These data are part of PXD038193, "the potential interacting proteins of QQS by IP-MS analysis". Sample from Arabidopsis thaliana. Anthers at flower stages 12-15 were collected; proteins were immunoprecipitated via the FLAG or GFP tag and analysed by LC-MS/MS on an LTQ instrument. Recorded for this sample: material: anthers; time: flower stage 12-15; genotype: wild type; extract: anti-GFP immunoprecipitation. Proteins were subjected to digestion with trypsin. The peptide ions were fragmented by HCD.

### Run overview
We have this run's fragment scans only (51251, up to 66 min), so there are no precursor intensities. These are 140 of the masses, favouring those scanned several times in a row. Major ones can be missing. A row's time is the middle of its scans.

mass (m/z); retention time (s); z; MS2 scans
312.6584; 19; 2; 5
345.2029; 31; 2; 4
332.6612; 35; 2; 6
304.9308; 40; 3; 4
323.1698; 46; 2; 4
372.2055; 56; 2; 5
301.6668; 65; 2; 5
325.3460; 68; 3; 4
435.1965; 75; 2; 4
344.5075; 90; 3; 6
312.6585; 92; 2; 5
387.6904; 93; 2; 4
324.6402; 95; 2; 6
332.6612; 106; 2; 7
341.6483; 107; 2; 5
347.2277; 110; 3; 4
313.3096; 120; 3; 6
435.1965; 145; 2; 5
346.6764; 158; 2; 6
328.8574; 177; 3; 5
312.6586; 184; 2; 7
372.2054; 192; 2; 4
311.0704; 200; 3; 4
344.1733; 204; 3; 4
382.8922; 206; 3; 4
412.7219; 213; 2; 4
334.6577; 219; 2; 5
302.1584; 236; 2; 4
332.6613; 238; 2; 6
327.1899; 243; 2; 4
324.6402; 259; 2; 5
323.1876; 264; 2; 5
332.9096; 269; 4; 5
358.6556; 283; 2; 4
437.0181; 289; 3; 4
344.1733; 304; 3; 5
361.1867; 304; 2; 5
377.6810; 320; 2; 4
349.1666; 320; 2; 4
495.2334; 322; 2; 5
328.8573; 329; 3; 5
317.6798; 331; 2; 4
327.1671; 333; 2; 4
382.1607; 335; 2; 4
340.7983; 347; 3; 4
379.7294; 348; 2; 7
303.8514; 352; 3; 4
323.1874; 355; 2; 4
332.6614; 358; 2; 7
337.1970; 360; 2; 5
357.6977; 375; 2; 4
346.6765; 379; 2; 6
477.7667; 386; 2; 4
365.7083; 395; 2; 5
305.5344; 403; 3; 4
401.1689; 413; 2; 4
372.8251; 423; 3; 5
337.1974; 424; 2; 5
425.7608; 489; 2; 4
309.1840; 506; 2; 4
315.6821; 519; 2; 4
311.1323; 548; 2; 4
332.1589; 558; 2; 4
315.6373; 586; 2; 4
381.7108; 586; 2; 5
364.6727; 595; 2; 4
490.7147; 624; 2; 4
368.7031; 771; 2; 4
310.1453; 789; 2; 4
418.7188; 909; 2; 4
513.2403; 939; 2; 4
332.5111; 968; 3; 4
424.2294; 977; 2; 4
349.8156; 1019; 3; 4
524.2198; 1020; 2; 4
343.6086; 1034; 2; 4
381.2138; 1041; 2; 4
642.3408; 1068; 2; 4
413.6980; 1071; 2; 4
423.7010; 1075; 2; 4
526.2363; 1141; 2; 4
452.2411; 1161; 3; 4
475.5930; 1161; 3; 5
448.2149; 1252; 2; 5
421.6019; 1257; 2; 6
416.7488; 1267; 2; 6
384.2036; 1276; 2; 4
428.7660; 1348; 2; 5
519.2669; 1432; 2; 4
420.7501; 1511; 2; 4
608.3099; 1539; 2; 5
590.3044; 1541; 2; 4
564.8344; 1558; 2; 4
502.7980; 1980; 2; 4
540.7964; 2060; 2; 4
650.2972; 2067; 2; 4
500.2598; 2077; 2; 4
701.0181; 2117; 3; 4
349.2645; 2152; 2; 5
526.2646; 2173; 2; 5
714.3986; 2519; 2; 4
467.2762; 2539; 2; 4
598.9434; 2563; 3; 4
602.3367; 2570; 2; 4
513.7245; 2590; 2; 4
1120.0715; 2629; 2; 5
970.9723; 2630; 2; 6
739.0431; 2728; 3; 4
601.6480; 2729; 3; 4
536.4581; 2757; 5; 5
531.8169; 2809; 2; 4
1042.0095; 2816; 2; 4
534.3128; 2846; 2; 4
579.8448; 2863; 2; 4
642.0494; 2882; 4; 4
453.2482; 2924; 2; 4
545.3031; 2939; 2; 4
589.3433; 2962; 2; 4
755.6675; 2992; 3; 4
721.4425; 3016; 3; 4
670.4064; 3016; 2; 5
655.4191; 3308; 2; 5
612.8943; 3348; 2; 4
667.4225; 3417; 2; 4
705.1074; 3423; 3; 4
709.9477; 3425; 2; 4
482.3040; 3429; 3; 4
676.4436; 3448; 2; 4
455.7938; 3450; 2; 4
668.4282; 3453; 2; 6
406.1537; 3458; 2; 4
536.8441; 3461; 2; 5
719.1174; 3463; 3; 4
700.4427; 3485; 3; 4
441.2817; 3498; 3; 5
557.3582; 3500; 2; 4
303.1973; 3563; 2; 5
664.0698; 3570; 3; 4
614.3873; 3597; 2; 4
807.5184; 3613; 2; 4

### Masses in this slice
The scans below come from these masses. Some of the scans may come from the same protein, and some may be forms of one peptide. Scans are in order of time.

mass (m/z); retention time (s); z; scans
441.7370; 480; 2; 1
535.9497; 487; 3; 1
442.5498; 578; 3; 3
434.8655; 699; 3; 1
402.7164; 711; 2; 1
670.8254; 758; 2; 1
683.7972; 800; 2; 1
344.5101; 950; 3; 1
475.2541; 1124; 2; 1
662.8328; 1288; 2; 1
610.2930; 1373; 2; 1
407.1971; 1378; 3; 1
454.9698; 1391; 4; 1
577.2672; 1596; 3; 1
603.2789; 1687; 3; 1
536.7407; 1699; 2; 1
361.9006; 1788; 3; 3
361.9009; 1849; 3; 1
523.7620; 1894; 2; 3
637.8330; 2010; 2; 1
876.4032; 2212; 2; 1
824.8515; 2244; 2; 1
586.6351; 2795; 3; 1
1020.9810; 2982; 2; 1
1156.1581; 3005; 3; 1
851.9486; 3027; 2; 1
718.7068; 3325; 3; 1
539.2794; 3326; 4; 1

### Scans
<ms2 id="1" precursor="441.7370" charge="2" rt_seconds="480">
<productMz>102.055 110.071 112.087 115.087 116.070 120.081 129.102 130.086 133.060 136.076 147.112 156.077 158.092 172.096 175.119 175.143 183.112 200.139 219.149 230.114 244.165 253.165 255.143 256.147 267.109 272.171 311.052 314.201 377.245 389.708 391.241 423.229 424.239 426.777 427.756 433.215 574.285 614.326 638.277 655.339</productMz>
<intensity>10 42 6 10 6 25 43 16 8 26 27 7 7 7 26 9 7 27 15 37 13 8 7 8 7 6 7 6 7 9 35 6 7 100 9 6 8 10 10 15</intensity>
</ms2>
Assigned peaks: 102.055 Imm-E, 110.071 Imm-H, 129.102 y1-H2O, 130.086 y1-NH3, 147.112 y1, 200.139 a3, 655.339 y5
Peptide call: AGVHELEK
ID confidence: 0.30
Also possible: AGVHEIEK (0.30)
These differ only by I and L, which have the same mass.
Source protein: Pyrroline-5-carboxylate reductase (PROC1, P54904), if the peptide is right

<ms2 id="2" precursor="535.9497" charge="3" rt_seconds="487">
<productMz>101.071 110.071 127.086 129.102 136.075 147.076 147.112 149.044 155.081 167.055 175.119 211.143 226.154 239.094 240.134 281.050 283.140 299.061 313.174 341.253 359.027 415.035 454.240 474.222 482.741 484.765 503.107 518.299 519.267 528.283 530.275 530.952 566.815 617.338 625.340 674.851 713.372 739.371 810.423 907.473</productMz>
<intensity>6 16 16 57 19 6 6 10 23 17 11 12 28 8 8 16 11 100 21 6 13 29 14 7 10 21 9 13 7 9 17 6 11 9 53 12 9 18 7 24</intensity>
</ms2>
Assigned peaks: 101.071 Imm-Q, 175.119 y1, 240.134 b2-H2O, 283.140 internal PGQ, 313.174 y6++, 454.240 y9++, 474.222 b4, 482.741 b9-NH3++, 528.283 y5, 530.275 prec-NH3+++, 566.815 y11++, 617.338 y12++, 625.340 y6, 674.851 y13++, 739.371 y14++, 810.423 y8, 907.473 y9
Peptide call: KEDTPKPGQPGQAPR
ID confidence: 0.99
Source protein: Small ribosomal subunit protein eS26y (RPS26A, P49206) (or a close relative)

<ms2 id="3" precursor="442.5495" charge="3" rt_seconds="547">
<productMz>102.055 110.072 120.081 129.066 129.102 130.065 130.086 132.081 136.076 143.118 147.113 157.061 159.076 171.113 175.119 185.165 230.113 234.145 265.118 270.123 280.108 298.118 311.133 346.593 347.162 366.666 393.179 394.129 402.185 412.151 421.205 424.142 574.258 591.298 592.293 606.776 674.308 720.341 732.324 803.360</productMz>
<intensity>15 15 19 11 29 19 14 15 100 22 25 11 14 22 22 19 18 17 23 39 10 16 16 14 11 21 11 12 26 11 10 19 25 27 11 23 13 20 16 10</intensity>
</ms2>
Assigned peaks: 102.055 Imm-E, 110.072 Imm-H, 129.102 y1-H2O, 130.086 y1-NH3, 143.118 a2, 147.113 y1, 171.113 b2, 421.205 y7++, 606.776 y11++
Peptide call: LGDAQHVEEAEK
ID confidence: 0.80
Source protein: Large ribosomal subunit protein uL1y (RPL10AB, P59230) (or a close relative), if the peptide is right

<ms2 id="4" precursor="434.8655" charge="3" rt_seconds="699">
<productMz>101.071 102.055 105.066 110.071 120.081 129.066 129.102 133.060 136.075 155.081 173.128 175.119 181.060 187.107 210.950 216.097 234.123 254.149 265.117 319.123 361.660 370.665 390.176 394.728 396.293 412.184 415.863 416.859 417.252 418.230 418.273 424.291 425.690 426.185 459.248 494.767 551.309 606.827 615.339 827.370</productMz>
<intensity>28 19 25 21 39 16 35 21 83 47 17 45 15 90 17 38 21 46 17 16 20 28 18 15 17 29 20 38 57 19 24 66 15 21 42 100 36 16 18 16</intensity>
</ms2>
Assigned peaks: 101.071 Imm-Q, 110.071 Imm-H, 120.081 Imm-F, 175.119 y1, 187.107 a2, 827.370 y7
Peptide call: DVNFGTQDHNR
ID confidence: 0.40
Source protein: Beta-D-glucopyranosyl abscisate beta-glucosidase (BGLU18, Q9SE50), if the peptide is right

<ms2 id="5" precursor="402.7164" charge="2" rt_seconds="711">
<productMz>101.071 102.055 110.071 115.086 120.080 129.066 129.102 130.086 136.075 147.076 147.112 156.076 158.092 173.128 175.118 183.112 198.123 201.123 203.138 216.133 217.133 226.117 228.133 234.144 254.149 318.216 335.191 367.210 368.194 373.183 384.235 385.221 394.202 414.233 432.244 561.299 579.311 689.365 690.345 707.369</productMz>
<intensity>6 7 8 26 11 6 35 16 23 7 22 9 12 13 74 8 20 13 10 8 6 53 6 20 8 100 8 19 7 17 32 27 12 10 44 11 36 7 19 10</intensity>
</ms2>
Assigned peaks: 101.071 Imm-Q, 120.080 Imm-F, 129.102 y1-H2O, 130.086 y1-NH3, 147.112 y1, 198.123 a2, 216.133 y2-H2O, 226.117 b2, 234.144 y2, 335.191 y3, 373.183 b3, 394.202 prec-NH3++, 414.233 y4-H2O, 432.244 y4, 561.299 y5-H2O, 579.311 y5, 689.365 y6-H2O, 690.345 y6-NH3, 707.369 y6
Peptide call: PQFPTSK
ID confidence: 0.99
Source protein: Beta-D-glucopyranosyl abscisate beta-glucosidase (BGLU18, Q9SE50)

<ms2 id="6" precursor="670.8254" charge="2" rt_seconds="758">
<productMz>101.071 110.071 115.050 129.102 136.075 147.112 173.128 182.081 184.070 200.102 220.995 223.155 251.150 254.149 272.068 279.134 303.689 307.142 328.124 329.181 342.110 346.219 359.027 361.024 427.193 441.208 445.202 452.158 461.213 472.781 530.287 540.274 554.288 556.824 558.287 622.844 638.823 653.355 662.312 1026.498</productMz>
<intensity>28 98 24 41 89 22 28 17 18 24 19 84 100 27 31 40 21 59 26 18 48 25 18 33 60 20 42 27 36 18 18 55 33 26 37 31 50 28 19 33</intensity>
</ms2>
Assigned peaks: 110.071 Imm-H, 129.102 y1-H2O, 147.112 y1, 223.155 a2, 251.150 b2, 307.142 y2, 346.219 b3-H2O, 461.213 b8++, 638.823 prec-CH4SO++, 662.312 prec-NH3++, 1026.498 y9-CH4SO
Peptide call: HLLSM(+15.99)HDAIC(+57.02)K
ID confidence: 0.50
Source protein: Beta-D-glucopyranosyl abscisate beta-glucosidase (BGLU18, Q9SE50), if the peptide is right

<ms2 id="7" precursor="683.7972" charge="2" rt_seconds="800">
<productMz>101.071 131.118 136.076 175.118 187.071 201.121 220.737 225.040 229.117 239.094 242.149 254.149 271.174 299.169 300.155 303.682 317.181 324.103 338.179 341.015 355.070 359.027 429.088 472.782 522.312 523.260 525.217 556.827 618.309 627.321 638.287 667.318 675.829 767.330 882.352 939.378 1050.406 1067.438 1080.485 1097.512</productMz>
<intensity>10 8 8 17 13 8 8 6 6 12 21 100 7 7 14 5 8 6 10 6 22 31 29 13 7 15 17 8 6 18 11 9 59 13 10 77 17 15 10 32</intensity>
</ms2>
Assigned peaks: 101.071 Imm-Q, 136.076 Imm-Y, 175.118 y1, 187.071 b2, 299.169 internal LQG, 300.155 b3, 338.179 y2, 523.260 y4, 525.217 y9-H2O++, 638.287 y5, 767.330 y6, 882.352 y7, 939.378 y8, 1050.406 y9-NH3, 1067.438 y9
Peptide call: ADLQGDEDNAYR
ID confidence: 0.99
Source protein: Small ribosomal subunit protein eS1z (RPS3AA, Q9CAV0)

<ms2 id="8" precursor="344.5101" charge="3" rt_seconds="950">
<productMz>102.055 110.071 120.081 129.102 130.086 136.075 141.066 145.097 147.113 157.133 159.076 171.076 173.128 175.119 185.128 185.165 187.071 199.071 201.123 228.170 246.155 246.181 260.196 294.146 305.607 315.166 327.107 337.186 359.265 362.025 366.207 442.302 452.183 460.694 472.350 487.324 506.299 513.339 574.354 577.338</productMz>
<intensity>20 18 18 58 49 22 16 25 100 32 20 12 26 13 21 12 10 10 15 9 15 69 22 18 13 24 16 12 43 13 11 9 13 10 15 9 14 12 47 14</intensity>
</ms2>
Assigned peaks: 102.055 Imm-E, 110.071 Imm-H, 120.081 Imm-F, 129.102 y1-H2O, 130.086 y1-NH3, 145.097 a2, 147.113 y1, 260.196 y2, 337.186 y5++
Peptide call: TAGEHFELK
ID confidence: 0.65
Source protein: Myrosinase-binding protein 2 (MBP2, Q9M5W9) (or a close relative), if the peptide is right

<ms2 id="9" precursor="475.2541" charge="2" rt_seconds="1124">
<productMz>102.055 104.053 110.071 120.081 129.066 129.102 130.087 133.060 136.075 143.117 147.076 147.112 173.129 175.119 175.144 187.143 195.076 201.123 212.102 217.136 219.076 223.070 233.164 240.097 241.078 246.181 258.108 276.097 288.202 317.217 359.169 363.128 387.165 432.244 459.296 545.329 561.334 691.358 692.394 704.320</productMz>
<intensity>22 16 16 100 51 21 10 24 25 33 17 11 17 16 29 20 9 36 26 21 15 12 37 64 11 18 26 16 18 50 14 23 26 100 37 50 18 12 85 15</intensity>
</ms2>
Assigned peaks: 102.055 a1, 120.081 Imm-F, 129.102 y1-H2O, 130.087 y1-NH3, 147.112 y1, 240.097 b2-H2O, 241.078 b2-NH3, 246.181 y2, 258.108 b2, 317.217 y3, 387.165 b3-H2O, 545.329 y5, 692.394 y6, 704.320 b6
Peptide call: EQFVEAVK
ID confidence: 0.99
Source protein: Branched-chain-amino-acid aminotransferase 5, chloroplastic (BCAT5, Q9FYA6) (or a close relative)

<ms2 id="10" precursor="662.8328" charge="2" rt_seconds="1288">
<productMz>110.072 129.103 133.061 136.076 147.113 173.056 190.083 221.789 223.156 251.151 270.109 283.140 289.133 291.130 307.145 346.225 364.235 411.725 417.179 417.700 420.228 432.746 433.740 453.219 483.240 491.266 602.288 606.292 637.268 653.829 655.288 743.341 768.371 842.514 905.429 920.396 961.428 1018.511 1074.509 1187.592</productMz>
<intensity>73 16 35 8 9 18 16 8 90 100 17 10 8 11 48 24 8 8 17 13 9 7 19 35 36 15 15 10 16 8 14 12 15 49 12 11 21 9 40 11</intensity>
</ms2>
Assigned peaks: 110.072 Imm-H, 129.103 y1-H2O, 147.113 y1, 223.156 a2, 251.151 b2, 289.133 y2-H2O, 307.145 y2, 346.225 b3-H2O, 364.235 b3, 417.700 b7++, 420.228 y3, 453.219 b8++, 491.266 y4, 606.292 y5, 653.829 prec-H2O++, 905.429 b8, 961.428 y8, 1018.511 b9, 1074.509 y9, 1187.592 y10
Peptide call: HLLSMHDAIC(+57.02)K
ID confidence: 0.90
Source protein: Beta-D-glucopyranosyl abscisate beta-glucosidase (BGLU18, Q9SE50)

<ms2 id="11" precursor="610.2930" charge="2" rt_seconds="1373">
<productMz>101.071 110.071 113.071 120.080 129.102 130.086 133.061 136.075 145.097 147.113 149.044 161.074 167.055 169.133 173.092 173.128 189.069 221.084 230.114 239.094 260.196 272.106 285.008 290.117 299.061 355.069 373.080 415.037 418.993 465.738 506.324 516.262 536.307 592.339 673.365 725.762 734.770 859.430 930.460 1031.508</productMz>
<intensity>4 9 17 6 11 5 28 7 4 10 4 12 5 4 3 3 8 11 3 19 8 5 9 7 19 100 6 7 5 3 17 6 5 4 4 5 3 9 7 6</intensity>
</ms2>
Assigned peaks: 110.071 Imm-H, 120.080 Imm-F, 129.102 y1-H2O, 130.086 y1-NH3, 147.113 y1, 161.074 a2, 189.069 b2, 230.114 internal TAG, 260.196 y2, 272.106 b3-H2O, 290.117 b3, 465.738 y8++, 516.262 y9++, 536.307 y4, 673.365 y5, 859.430 y7, 930.460 y8, 1031.508 y9
Peptide call: GMTAGEHFELK
ID confidence: 0.99
Source protein: Myrosinase-binding protein 2 (MBP2, Q9M5W9) (or a close relative)

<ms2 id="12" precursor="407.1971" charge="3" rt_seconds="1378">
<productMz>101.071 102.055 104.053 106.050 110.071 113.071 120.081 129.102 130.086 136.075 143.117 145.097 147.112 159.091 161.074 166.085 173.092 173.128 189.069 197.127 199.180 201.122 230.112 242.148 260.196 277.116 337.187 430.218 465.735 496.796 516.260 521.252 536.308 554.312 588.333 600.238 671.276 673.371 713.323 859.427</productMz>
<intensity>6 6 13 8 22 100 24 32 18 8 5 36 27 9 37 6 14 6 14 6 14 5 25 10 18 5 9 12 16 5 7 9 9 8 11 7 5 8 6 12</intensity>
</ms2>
Same neutral mass as scan 11, in a different charge state and at about the same time. Recurring here: that scan's b2, y1, y2, y4, y5, y7, y8++ and y9++.
Assigned peaks: 102.055 Imm-E, 104.053 Imm-M, 110.071 Imm-H, 120.081 Imm-F, 129.102 y1-H2O, 130.086 y1-NH3, 145.097 internal TA-CO, 147.112 y1, 161.074 a2, 173.092 internal TA, 189.069 b2, 230.112 internal TAG, 260.196 y2, 277.116 internal FE, 337.187 y5++, 430.218 y7++, 465.735 y8++, 516.260 y9++, 536.308 y4, 673.371 y5, 859.427 y7
Peptide call: GMTAGEHFELK
ID confidence: 0.99
Source protein: Myrosinase-binding protein 2 (MBP2, Q9M5W9) (or a close relative)

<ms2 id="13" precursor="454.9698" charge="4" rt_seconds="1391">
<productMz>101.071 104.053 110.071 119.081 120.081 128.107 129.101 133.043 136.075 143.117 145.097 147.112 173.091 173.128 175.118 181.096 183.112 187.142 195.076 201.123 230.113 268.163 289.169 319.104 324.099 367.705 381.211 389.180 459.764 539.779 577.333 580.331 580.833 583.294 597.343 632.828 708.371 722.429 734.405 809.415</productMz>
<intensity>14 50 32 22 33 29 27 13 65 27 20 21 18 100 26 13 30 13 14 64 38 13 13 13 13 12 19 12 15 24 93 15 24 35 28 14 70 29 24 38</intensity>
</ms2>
Assigned peaks: 101.071 Imm-Q, 110.071 Imm-H, 133.043 Imm-C(cam), 136.075 Imm-Y, 175.118 y1, 230.113 b2, 319.104 internal SC(+57.02)A, 367.705 y6++, 459.764 y8++, 539.779 y9++, 583.294 y10++, 597.343 y5, 632.828 y11++, 734.405 y6
Peptide call: TQYC(+57.02)VSC(+57.02)AIHSHVVR
ID confidence: 0.99
Source protein: Small ribosomal subunit protein eS26y (RPS26A, P49206) (or a close relative)

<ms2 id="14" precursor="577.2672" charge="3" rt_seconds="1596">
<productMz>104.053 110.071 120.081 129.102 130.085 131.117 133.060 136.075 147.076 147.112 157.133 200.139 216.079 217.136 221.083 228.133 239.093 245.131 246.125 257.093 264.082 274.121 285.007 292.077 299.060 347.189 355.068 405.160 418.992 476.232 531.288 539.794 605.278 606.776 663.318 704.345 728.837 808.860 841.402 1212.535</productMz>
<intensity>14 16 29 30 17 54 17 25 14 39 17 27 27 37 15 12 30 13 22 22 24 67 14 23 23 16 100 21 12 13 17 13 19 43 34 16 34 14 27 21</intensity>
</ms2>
Assigned peaks: 104.053 Imm-M, 110.071 Imm-H, 129.102 y1-H2O, 130.085 y1-NH3, 147.112 y1, 217.136 internal ML-CO, 245.131 internal ML, 246.125 a2, 264.082 internal C(+57.02)M-CO, 274.121 b2, 292.077 internal C(+57.02)M, 347.189 y3, 405.160 b3, 476.232 y4, 605.278 y5, 606.776 y11++, 663.318 y12++, 704.345 y6, 728.837 y13++, 808.860 y14++, 841.402 y7, 1212.535 y11
Peptide call: IC(+57.02)MLGDAQHVEEAEK
ID confidence: 0.99
Source protein: Large ribosomal subunit protein uL1y (RPL10AB, P59230) (or a close relative)

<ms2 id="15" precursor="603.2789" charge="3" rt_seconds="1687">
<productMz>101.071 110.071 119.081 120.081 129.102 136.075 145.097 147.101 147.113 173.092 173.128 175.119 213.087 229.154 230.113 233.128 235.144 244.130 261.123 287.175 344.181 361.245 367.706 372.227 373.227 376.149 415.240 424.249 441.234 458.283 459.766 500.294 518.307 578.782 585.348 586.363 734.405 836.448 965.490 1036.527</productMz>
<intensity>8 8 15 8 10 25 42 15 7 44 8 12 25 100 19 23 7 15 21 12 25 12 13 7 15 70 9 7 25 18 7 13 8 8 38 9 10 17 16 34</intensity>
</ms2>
Assigned peaks: 101.071 Imm-Q, 110.071 Imm-H, 136.075 Imm-Y, 175.119 y1, 213.087 b2-NH3, 230.113 b2, 367.706 y6++, 376.149 b3-NH3, 415.240 y7-H2O++, 424.249 y7++, 459.766 y8++, 578.782 y10++, 734.405 y6
Peptide call: TQYC(+57.02)VSC(+47.98)AIHSHVVR
ID confidence: 0.40
Source protein: Small ribosomal subunit protein eS26y (RPS26A, P49206) (or a close relative), if the peptide is right

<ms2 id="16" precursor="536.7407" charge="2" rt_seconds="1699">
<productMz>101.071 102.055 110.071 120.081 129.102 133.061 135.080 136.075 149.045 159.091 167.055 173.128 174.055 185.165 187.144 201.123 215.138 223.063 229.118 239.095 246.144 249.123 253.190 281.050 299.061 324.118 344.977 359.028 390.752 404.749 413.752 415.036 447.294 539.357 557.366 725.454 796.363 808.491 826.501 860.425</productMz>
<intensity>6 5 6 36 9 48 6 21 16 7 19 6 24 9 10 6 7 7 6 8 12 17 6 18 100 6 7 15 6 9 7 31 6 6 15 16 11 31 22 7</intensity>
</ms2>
Assigned peaks: 101.071 Imm-Q, 102.055 Imm-E, 120.081 Imm-F, 129.102 y1-H2O, 136.075 Imm-Y, 159.091 Imm-W, 249.123 a2, 796.363 y6
Peptide call: FEWQDGYK
ID confidence: 0.50
Source protein: Beta-D-glucopyranosyl abscisate beta-glucosidase (BGLU18, Q9SE50) (or a close relative), if the peptide is right

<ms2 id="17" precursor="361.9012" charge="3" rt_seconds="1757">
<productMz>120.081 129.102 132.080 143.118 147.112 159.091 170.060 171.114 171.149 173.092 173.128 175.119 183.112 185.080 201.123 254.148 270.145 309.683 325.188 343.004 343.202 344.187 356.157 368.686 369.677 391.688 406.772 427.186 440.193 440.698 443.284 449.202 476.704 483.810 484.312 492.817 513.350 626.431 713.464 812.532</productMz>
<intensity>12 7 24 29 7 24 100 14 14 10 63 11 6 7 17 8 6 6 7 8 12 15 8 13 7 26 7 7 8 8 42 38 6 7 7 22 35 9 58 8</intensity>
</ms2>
Assigned peaks: 143.118 a2, 171.114 b2, 175.119 y1, 406.772 b8++, 513.350 y4, 626.431 y5, 713.464 y6, 812.532 b8
Peptide call: IGVTSILKPR
ID confidence: 0.95
Source protein: 5-oxoprolinase 1 (OXP1, Q9FIZ7)

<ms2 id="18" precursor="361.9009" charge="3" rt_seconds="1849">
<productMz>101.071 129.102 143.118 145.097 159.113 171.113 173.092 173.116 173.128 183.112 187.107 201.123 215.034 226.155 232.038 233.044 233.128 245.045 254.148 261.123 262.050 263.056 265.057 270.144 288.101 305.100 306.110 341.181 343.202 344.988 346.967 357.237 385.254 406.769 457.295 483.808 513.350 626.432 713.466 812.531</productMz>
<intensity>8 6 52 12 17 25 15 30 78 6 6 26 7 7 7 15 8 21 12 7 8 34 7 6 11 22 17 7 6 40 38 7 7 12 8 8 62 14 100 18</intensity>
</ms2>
The same precursor as scan 17, but 2 min later. Recurring here: that scan's b2, b8++, y4, y5 and y6.
Assigned peaks: 143.118 a2, 171.113 b2, 357.237 y6++, 406.769 b8++, 457.295 y8++, 513.350 y4, 626.432 y5, 713.466 y6
Peptide call: IGVTSILKPR
ID confidence: 0.90
Also possible: IGTVSILKPR (0.10)
These differ by one swap of neighbours.
Source protein: 5-oxoprolinase 1 (OXP1, Q9FIZ7)

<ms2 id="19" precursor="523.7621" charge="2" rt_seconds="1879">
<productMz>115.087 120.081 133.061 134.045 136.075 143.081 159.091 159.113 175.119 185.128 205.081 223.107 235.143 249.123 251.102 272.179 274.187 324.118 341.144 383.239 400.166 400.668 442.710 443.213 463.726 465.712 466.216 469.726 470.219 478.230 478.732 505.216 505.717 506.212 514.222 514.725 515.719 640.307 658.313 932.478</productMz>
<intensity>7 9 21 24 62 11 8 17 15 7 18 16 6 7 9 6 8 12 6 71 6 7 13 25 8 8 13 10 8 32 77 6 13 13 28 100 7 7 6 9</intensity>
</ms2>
Assigned peaks: 159.091 Imm-W, 205.081 y2, 658.313 y6-H2O
Peptide call: QIEWLTAGE
ID confidence: 0.25
Also possible: GGQINSESVR (0.10)
Another sequence also explains some of the peaks.
Source protein: 2-oxoglutarate (2OG) and Fe(II)-dependent oxygenase superfamily protein (C24_LOCUS24868, A0A5S9YC64), if the peptide is right

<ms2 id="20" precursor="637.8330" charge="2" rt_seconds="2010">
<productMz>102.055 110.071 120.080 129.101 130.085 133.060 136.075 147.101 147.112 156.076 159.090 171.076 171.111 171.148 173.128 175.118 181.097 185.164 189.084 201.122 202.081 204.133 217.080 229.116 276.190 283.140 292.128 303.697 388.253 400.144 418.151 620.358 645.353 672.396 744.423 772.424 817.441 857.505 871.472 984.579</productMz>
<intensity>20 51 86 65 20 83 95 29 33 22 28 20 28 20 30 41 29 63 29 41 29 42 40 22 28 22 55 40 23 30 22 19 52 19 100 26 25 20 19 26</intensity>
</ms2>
Assigned peaks: 102.055 Imm-E, 129.101 y1-H2O, 130.085 y1-NH3, 147.112 y1, 189.084 a2, 204.133 y2, 217.080 b2, 388.253 y4, 400.144 b4-H2O, 418.151 b4, 645.353 y6, 744.423 y7, 857.505 y8
Peptide call: TDNSIVEQALGK
ID confidence: 0.99
Source protein: Large ribosomal subunit protein uL30y (RPL7B, P60040)

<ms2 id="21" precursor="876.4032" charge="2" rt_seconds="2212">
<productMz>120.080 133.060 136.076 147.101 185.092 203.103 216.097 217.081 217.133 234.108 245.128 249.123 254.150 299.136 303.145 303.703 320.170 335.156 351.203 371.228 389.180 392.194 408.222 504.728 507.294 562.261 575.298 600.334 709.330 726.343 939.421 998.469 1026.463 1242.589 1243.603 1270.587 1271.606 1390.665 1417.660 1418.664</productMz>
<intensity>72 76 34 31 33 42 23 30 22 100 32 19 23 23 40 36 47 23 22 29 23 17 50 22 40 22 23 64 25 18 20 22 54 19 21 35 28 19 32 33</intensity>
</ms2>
Assigned peaks: 120.080 Imm-F, 133.060 y1, 136.076 Imm-Y, 185.092 internal SP, 203.103 internal TT, 216.097 y2-H2O, 217.081 y2-NH3, 217.133 internal PF-CO, 234.108 y2, 245.128 internal PF, 249.123 internal FT, 299.136 internal NSP, 303.145 b2-NH3, 320.170 b2, 335.156 y3, 392.194 internal PFF, 504.728 b9-H2O++, 562.261 b10++, 575.298 b5, 709.330 b12++, 726.343 y6, 939.421 b8, 998.469 a9, 1026.463 b9, 1242.589 a11, 1243.603 a11 M+1, 1270.587 b11, 1417.660 b12, 1418.664 b12 M+1
Peptide call: YRPASSYNSPFFTTN
ID confidence: 0.99
Source protein: Catalase-2 (CAT2, P25819)

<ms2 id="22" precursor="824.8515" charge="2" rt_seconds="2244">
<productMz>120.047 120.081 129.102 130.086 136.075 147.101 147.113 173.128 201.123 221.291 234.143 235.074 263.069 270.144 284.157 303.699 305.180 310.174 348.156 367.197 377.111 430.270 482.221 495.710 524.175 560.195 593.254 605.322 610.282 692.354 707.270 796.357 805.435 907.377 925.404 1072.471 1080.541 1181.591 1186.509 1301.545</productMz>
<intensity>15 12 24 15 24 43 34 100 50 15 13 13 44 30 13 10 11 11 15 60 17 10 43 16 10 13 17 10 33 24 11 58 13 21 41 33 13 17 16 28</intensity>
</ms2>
Assigned peaks: 120.081 Imm-F, 129.102 y1-H2O, 130.086 y1-NH3, 136.075 Imm-Y, 147.113 y1, 173.128 a2, 201.123 b2, 235.074 internal M(+15.99)D-CO, 263.069 internal M(+15.99)D, 284.157 b3-CH4SO, 310.174 y2, 348.156 b3, 367.197 y3, 377.111 internal M(+15.99)DN, 482.221 y4, 560.195 b5-NH3, 593.254 y5-NH3, 610.282 y5, 707.270 b6-NH3, 796.357 y6, 925.404 y7, 1072.471 y8, 1186.509 y9, 1301.545 y10
Peptide call: SLM(+15.99)DNFEWQDGYK
ID confidence: 0.99
Source protein: Beta-D-glucopyranosyl abscisate beta-glucosidase (BGLU18, Q9SE50) (or a close relative)

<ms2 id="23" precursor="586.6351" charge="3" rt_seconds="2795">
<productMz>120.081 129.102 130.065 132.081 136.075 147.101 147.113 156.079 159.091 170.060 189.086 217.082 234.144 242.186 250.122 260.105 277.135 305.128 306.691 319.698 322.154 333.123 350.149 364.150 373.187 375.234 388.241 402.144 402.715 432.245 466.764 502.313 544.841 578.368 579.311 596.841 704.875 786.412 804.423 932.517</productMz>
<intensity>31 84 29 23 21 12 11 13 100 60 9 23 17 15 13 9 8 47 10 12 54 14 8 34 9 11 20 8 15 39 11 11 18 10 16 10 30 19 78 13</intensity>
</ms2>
Relative to scan 5, the neutral mass is about 953.47 Da heavier. Shared peaks include scan 5's y1, y2, y4 and y5.
Assigned peaks: 120.081 Imm-F, 129.102 y1-H2O, 136.075 Imm-Y, 147.113 y1, 159.091 Imm-W, 189.086 internal TS, 217.082 internal SE, 234.144 y2, 242.186 internal LK, 322.154 a2, 350.149 b2, 364.150 internal SEF, 373.187 internal PQF, 402.715 y7++, 432.245 y4, 466.764 y8++, 579.311 y5, 596.841 y10++, 704.875 y12++, 786.412 y13++, 804.423 y7, 932.517 y8
Peptide call: WYSEFLKPQFPTSK
ID confidence: 0.99
Source protein: Beta-D-glucopyranosyl abscisate beta-glucosidase (BGLU18, Q9SE50)

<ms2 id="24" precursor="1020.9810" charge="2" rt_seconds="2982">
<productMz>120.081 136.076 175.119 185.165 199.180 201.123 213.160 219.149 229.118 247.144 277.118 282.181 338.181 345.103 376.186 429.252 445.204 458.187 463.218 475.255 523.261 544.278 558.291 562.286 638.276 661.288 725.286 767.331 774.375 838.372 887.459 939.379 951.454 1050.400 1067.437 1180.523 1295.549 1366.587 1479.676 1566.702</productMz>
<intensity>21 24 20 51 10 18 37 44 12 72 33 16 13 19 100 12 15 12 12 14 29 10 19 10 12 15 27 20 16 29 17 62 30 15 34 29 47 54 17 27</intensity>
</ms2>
Compared with scan 7, this peptide measures about 674.37 Da heavier. Shared peaks include that scan's y1, y2, y4, y6, y8 and y9.
Assigned peaks: 120.081 Imm-F, 136.076 Imm-Y, 175.119 y1, 201.123 internal SL, 219.149 a2, 229.118 internal EV, 247.144 b2, 277.118 internal FE, 338.181 y2, 376.186 b3, 463.218 internal FEVS, 475.255 b4, 523.261 y4, 544.278 b5-H2O, 562.286 b5, 767.331 y6, 939.379 y8, 1067.437 y9, 1180.523 y10, 1295.549 y11, 1366.587 y12, 1479.676 y13, 1566.702 y14
Peptide call: VFEVSLADLQGDEDNAYR
ID confidence: 0.99
Source protein: Small ribosomal subunit protein eS1z (RPS3AA, Q9CAV0)

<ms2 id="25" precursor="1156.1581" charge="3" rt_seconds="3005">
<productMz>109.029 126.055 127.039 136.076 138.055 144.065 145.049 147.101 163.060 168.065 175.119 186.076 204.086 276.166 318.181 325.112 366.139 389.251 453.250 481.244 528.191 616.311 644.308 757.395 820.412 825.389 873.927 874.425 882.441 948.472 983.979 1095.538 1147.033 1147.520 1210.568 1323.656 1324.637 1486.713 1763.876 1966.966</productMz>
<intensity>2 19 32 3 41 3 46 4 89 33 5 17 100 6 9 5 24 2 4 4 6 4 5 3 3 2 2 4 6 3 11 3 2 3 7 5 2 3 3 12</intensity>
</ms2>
Assigned peaks: 136.076 Imm-Y, 138.055 oxonium HexNAc fragment, 144.065 oxonium HexNAc fragment, 168.065 oxonium HexNAc-2H2O, 175.119 y1, 186.076 oxonium HexNAc-H2O, 204.086 oxonium HexNAc, 276.166 y2, 318.181 b3, 366.139 oxonium HexHexNAc, 389.251 y3, 453.250 a4, 481.244 b4, 528.191 oxonium Hex2HexNAc, 616.311 a5, 644.308 b5, 757.395 b6, 882.441 Y0++, 983.979 Y1++, 1763.876 Y0, 1966.966 Y1
Peptide call: FGLYYIDFQNN(+1702.58)LTR
ID confidence: 0.90
Source protein: Beta-D-glucopyranosyl abscisate beta-glucosidase (BGLU18, Q9SE50)

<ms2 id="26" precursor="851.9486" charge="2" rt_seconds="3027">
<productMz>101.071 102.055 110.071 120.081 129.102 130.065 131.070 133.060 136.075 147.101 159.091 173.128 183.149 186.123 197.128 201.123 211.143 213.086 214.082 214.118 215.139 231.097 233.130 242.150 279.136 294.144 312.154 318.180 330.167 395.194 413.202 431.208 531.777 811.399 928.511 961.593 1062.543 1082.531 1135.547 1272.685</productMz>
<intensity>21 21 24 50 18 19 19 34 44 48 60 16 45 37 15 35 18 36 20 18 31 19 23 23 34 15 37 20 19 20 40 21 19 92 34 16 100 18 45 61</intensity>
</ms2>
Assigned peaks: 102.055 a1, 129.102 y1-H2O, 136.075 Imm-Y, 213.086 b2-H2O, 231.097 b2, 312.154 b3-H2O, 330.167 b3, 413.202 b4-H2O, 431.208 b4, 531.777 y9++, 1062.543 y9, 1272.685 y11
Peptide call: ETVTPIPYDVVNDLK
ID confidence: 0.85
Source protein: Large ribosomal subunit protein eL21z/eL21y (RPL21A, Q43291) (or a close relative)

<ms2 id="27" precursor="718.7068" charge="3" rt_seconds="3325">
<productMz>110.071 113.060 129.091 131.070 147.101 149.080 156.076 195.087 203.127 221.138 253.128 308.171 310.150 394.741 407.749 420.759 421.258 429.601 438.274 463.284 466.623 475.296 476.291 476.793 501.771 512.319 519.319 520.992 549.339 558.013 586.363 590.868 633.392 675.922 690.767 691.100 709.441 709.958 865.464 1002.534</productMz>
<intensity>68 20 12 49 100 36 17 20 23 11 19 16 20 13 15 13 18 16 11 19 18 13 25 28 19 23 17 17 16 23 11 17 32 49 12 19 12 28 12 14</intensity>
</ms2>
Assigned peaks: 110.071 Imm-H, 156.076 y1, 195.087 b2, 253.128 y2, 308.171 b3, 310.150 y3, 421.258 b4, 501.771 y9++, 1002.534 y9
Peptide call: HGIIC(+57.02)TEDLIHEILTVGPH
ID confidence: 0.90
Source protein: Large ribosomal subunit protein uL30y (RPL7B, P60040)

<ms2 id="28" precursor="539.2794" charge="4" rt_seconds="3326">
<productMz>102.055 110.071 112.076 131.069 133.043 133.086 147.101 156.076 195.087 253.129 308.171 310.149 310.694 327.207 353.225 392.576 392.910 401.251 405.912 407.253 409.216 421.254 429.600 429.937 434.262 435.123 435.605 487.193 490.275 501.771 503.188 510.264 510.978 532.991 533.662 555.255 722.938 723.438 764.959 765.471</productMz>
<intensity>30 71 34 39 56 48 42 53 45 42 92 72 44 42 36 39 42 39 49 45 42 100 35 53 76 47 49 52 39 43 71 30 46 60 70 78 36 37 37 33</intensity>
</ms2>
The same neutral mass as scan 27, in a different charge state and at about the same time. Recurring here: scan 27's b2, b3, b4, y1, y2, y3 and y9++.
Assigned peaks: 102.055 Imm-E, 110.071 Imm-H, 133.043 Imm-C(cam), 156.076 y1, 195.087 b2, 253.129 y2, 308.171 b3, 310.149 y3, 409.216 y4, 421.254 b4, 501.771 y9++, 510.264 y5
Peptide call: HGIIC(+57.02)TEDLIHEILTVGPH
ID confidence: 0.99
Source protein: Large ribosomal subunit protein uL30y (RPL7B, P60040)

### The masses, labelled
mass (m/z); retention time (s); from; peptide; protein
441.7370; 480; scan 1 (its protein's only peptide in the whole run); AGVHELEK (only a guess); PROC1, if the peptide is right (rests on one peptide)
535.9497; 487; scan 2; KEDTPKPGQPGQAPR; RPS26A (or a close relative)
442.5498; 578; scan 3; LGDAQHVEEAEK (uncertain); RPL10AB (or a close relative), if the peptide is right
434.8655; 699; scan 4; DVNFGTQDHNR (only a guess); BGLU18, if the peptide is right
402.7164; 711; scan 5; PQFPTSK; BGLU18
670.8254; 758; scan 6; HLLSM(+15.99)HDAIC(+57.02)K (uncertain); BGLU18, if the peptide is right
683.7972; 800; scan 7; ADLQGDEDNAYR; RPS3AA
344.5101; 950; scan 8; TAGEHFELK (uncertain); MBP2 (or a close relative), if the peptide is right
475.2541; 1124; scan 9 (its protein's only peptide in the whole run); EQFVEAVK; BCAT5 (or a close relative) (rests on one peptide)
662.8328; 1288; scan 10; HLLSMHDAIC(+57.02)K; BGLU18
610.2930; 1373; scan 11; GMTAGEHFELK; MBP2 (or a close relative)
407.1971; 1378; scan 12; GMTAGEHFELK; MBP2 (or a close relative)
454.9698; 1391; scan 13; TQYC(+57.02)VSC(+57.02)AIHSHVVR; RPS26A (or a close relative)
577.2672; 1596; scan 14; IC(+57.02)MLGDAQHVEEAEK; RPL10AB (or a close relative)
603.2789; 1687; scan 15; TQYC(+57.02)VSC(+47.98)AIHSHVVR (only a guess); RPS26A (or a close relative), if the peptide is right
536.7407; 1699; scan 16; FEWQDGYK (uncertain); BGLU18 (or a close relative), if the peptide is right
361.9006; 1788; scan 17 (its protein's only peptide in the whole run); IGVTSILKPR; OXP1 (rests on one peptide)
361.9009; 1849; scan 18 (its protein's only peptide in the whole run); IGVTSILKPR; OXP1 (rests on one peptide)
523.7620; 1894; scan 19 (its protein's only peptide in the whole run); QIEWLTAGE (only a guess); 2-oxoglutarate (2OG) and Fe(II)-dependent oxygenase superfamily protein (A0A5S9YC64), if the peptide is right (rests on one peptide)
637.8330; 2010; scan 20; TDNSIVEQALGK; RPL7B
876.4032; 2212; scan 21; YRPASSYNSPFFTTN; CAT2
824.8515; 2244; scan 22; SLM(+15.99)DNFEWQDGYK; BGLU18 (or a close relative)
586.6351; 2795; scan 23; WYSEFLKPQFPTSK; BGLU18
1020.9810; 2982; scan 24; VFEVSLADLQGDEDNAYR; RPS3AA
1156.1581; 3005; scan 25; FGLYYIDFQNN(+1702.58)LTR; BGLU18
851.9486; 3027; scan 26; ETVTPIPYDVVNDLK; RPL21A (or a close relative)
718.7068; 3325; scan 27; HGIIC(+57.02)TEDLIHEILTVGPH; RPL7B
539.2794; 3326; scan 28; HGIIC(+57.02)TEDLIHEILTVGPH; RPL7B

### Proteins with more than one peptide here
- Scans 2 and 13: 2 peptides of Small ribosomal subunit protein eS26y (RPS26A, P49206). These scans cover residues 71-85 and 105-119 of its 131 residues. Each could also come from a close relative. Scan 15 may belong here too.
- Scans 5, 10, 22, 23 and 25: 5 peptides of Beta-D-glucopyranosyl abscisate beta-glucosidase (BGLU18, Q9SE50). These scans cover residues 452-462, 474-486, 489-502 and 510-523 of its 528 residues. 1 of the peptides could also come from a close relative. Scans 4, 6 and 16 may belong here too.
- Scans 7 and 24: 2 peptides of Small ribosomal subunit protein eS1z (RPS3AA, Q9CAV0). These scans cover residues 65-82 of its 262 residues.
- Scans 20, 27 and 28: 2 peptides of Large ribosomal subunit protein uL30y (RPL7B, P60040). These scans cover residues 164-194 of its 242 residues.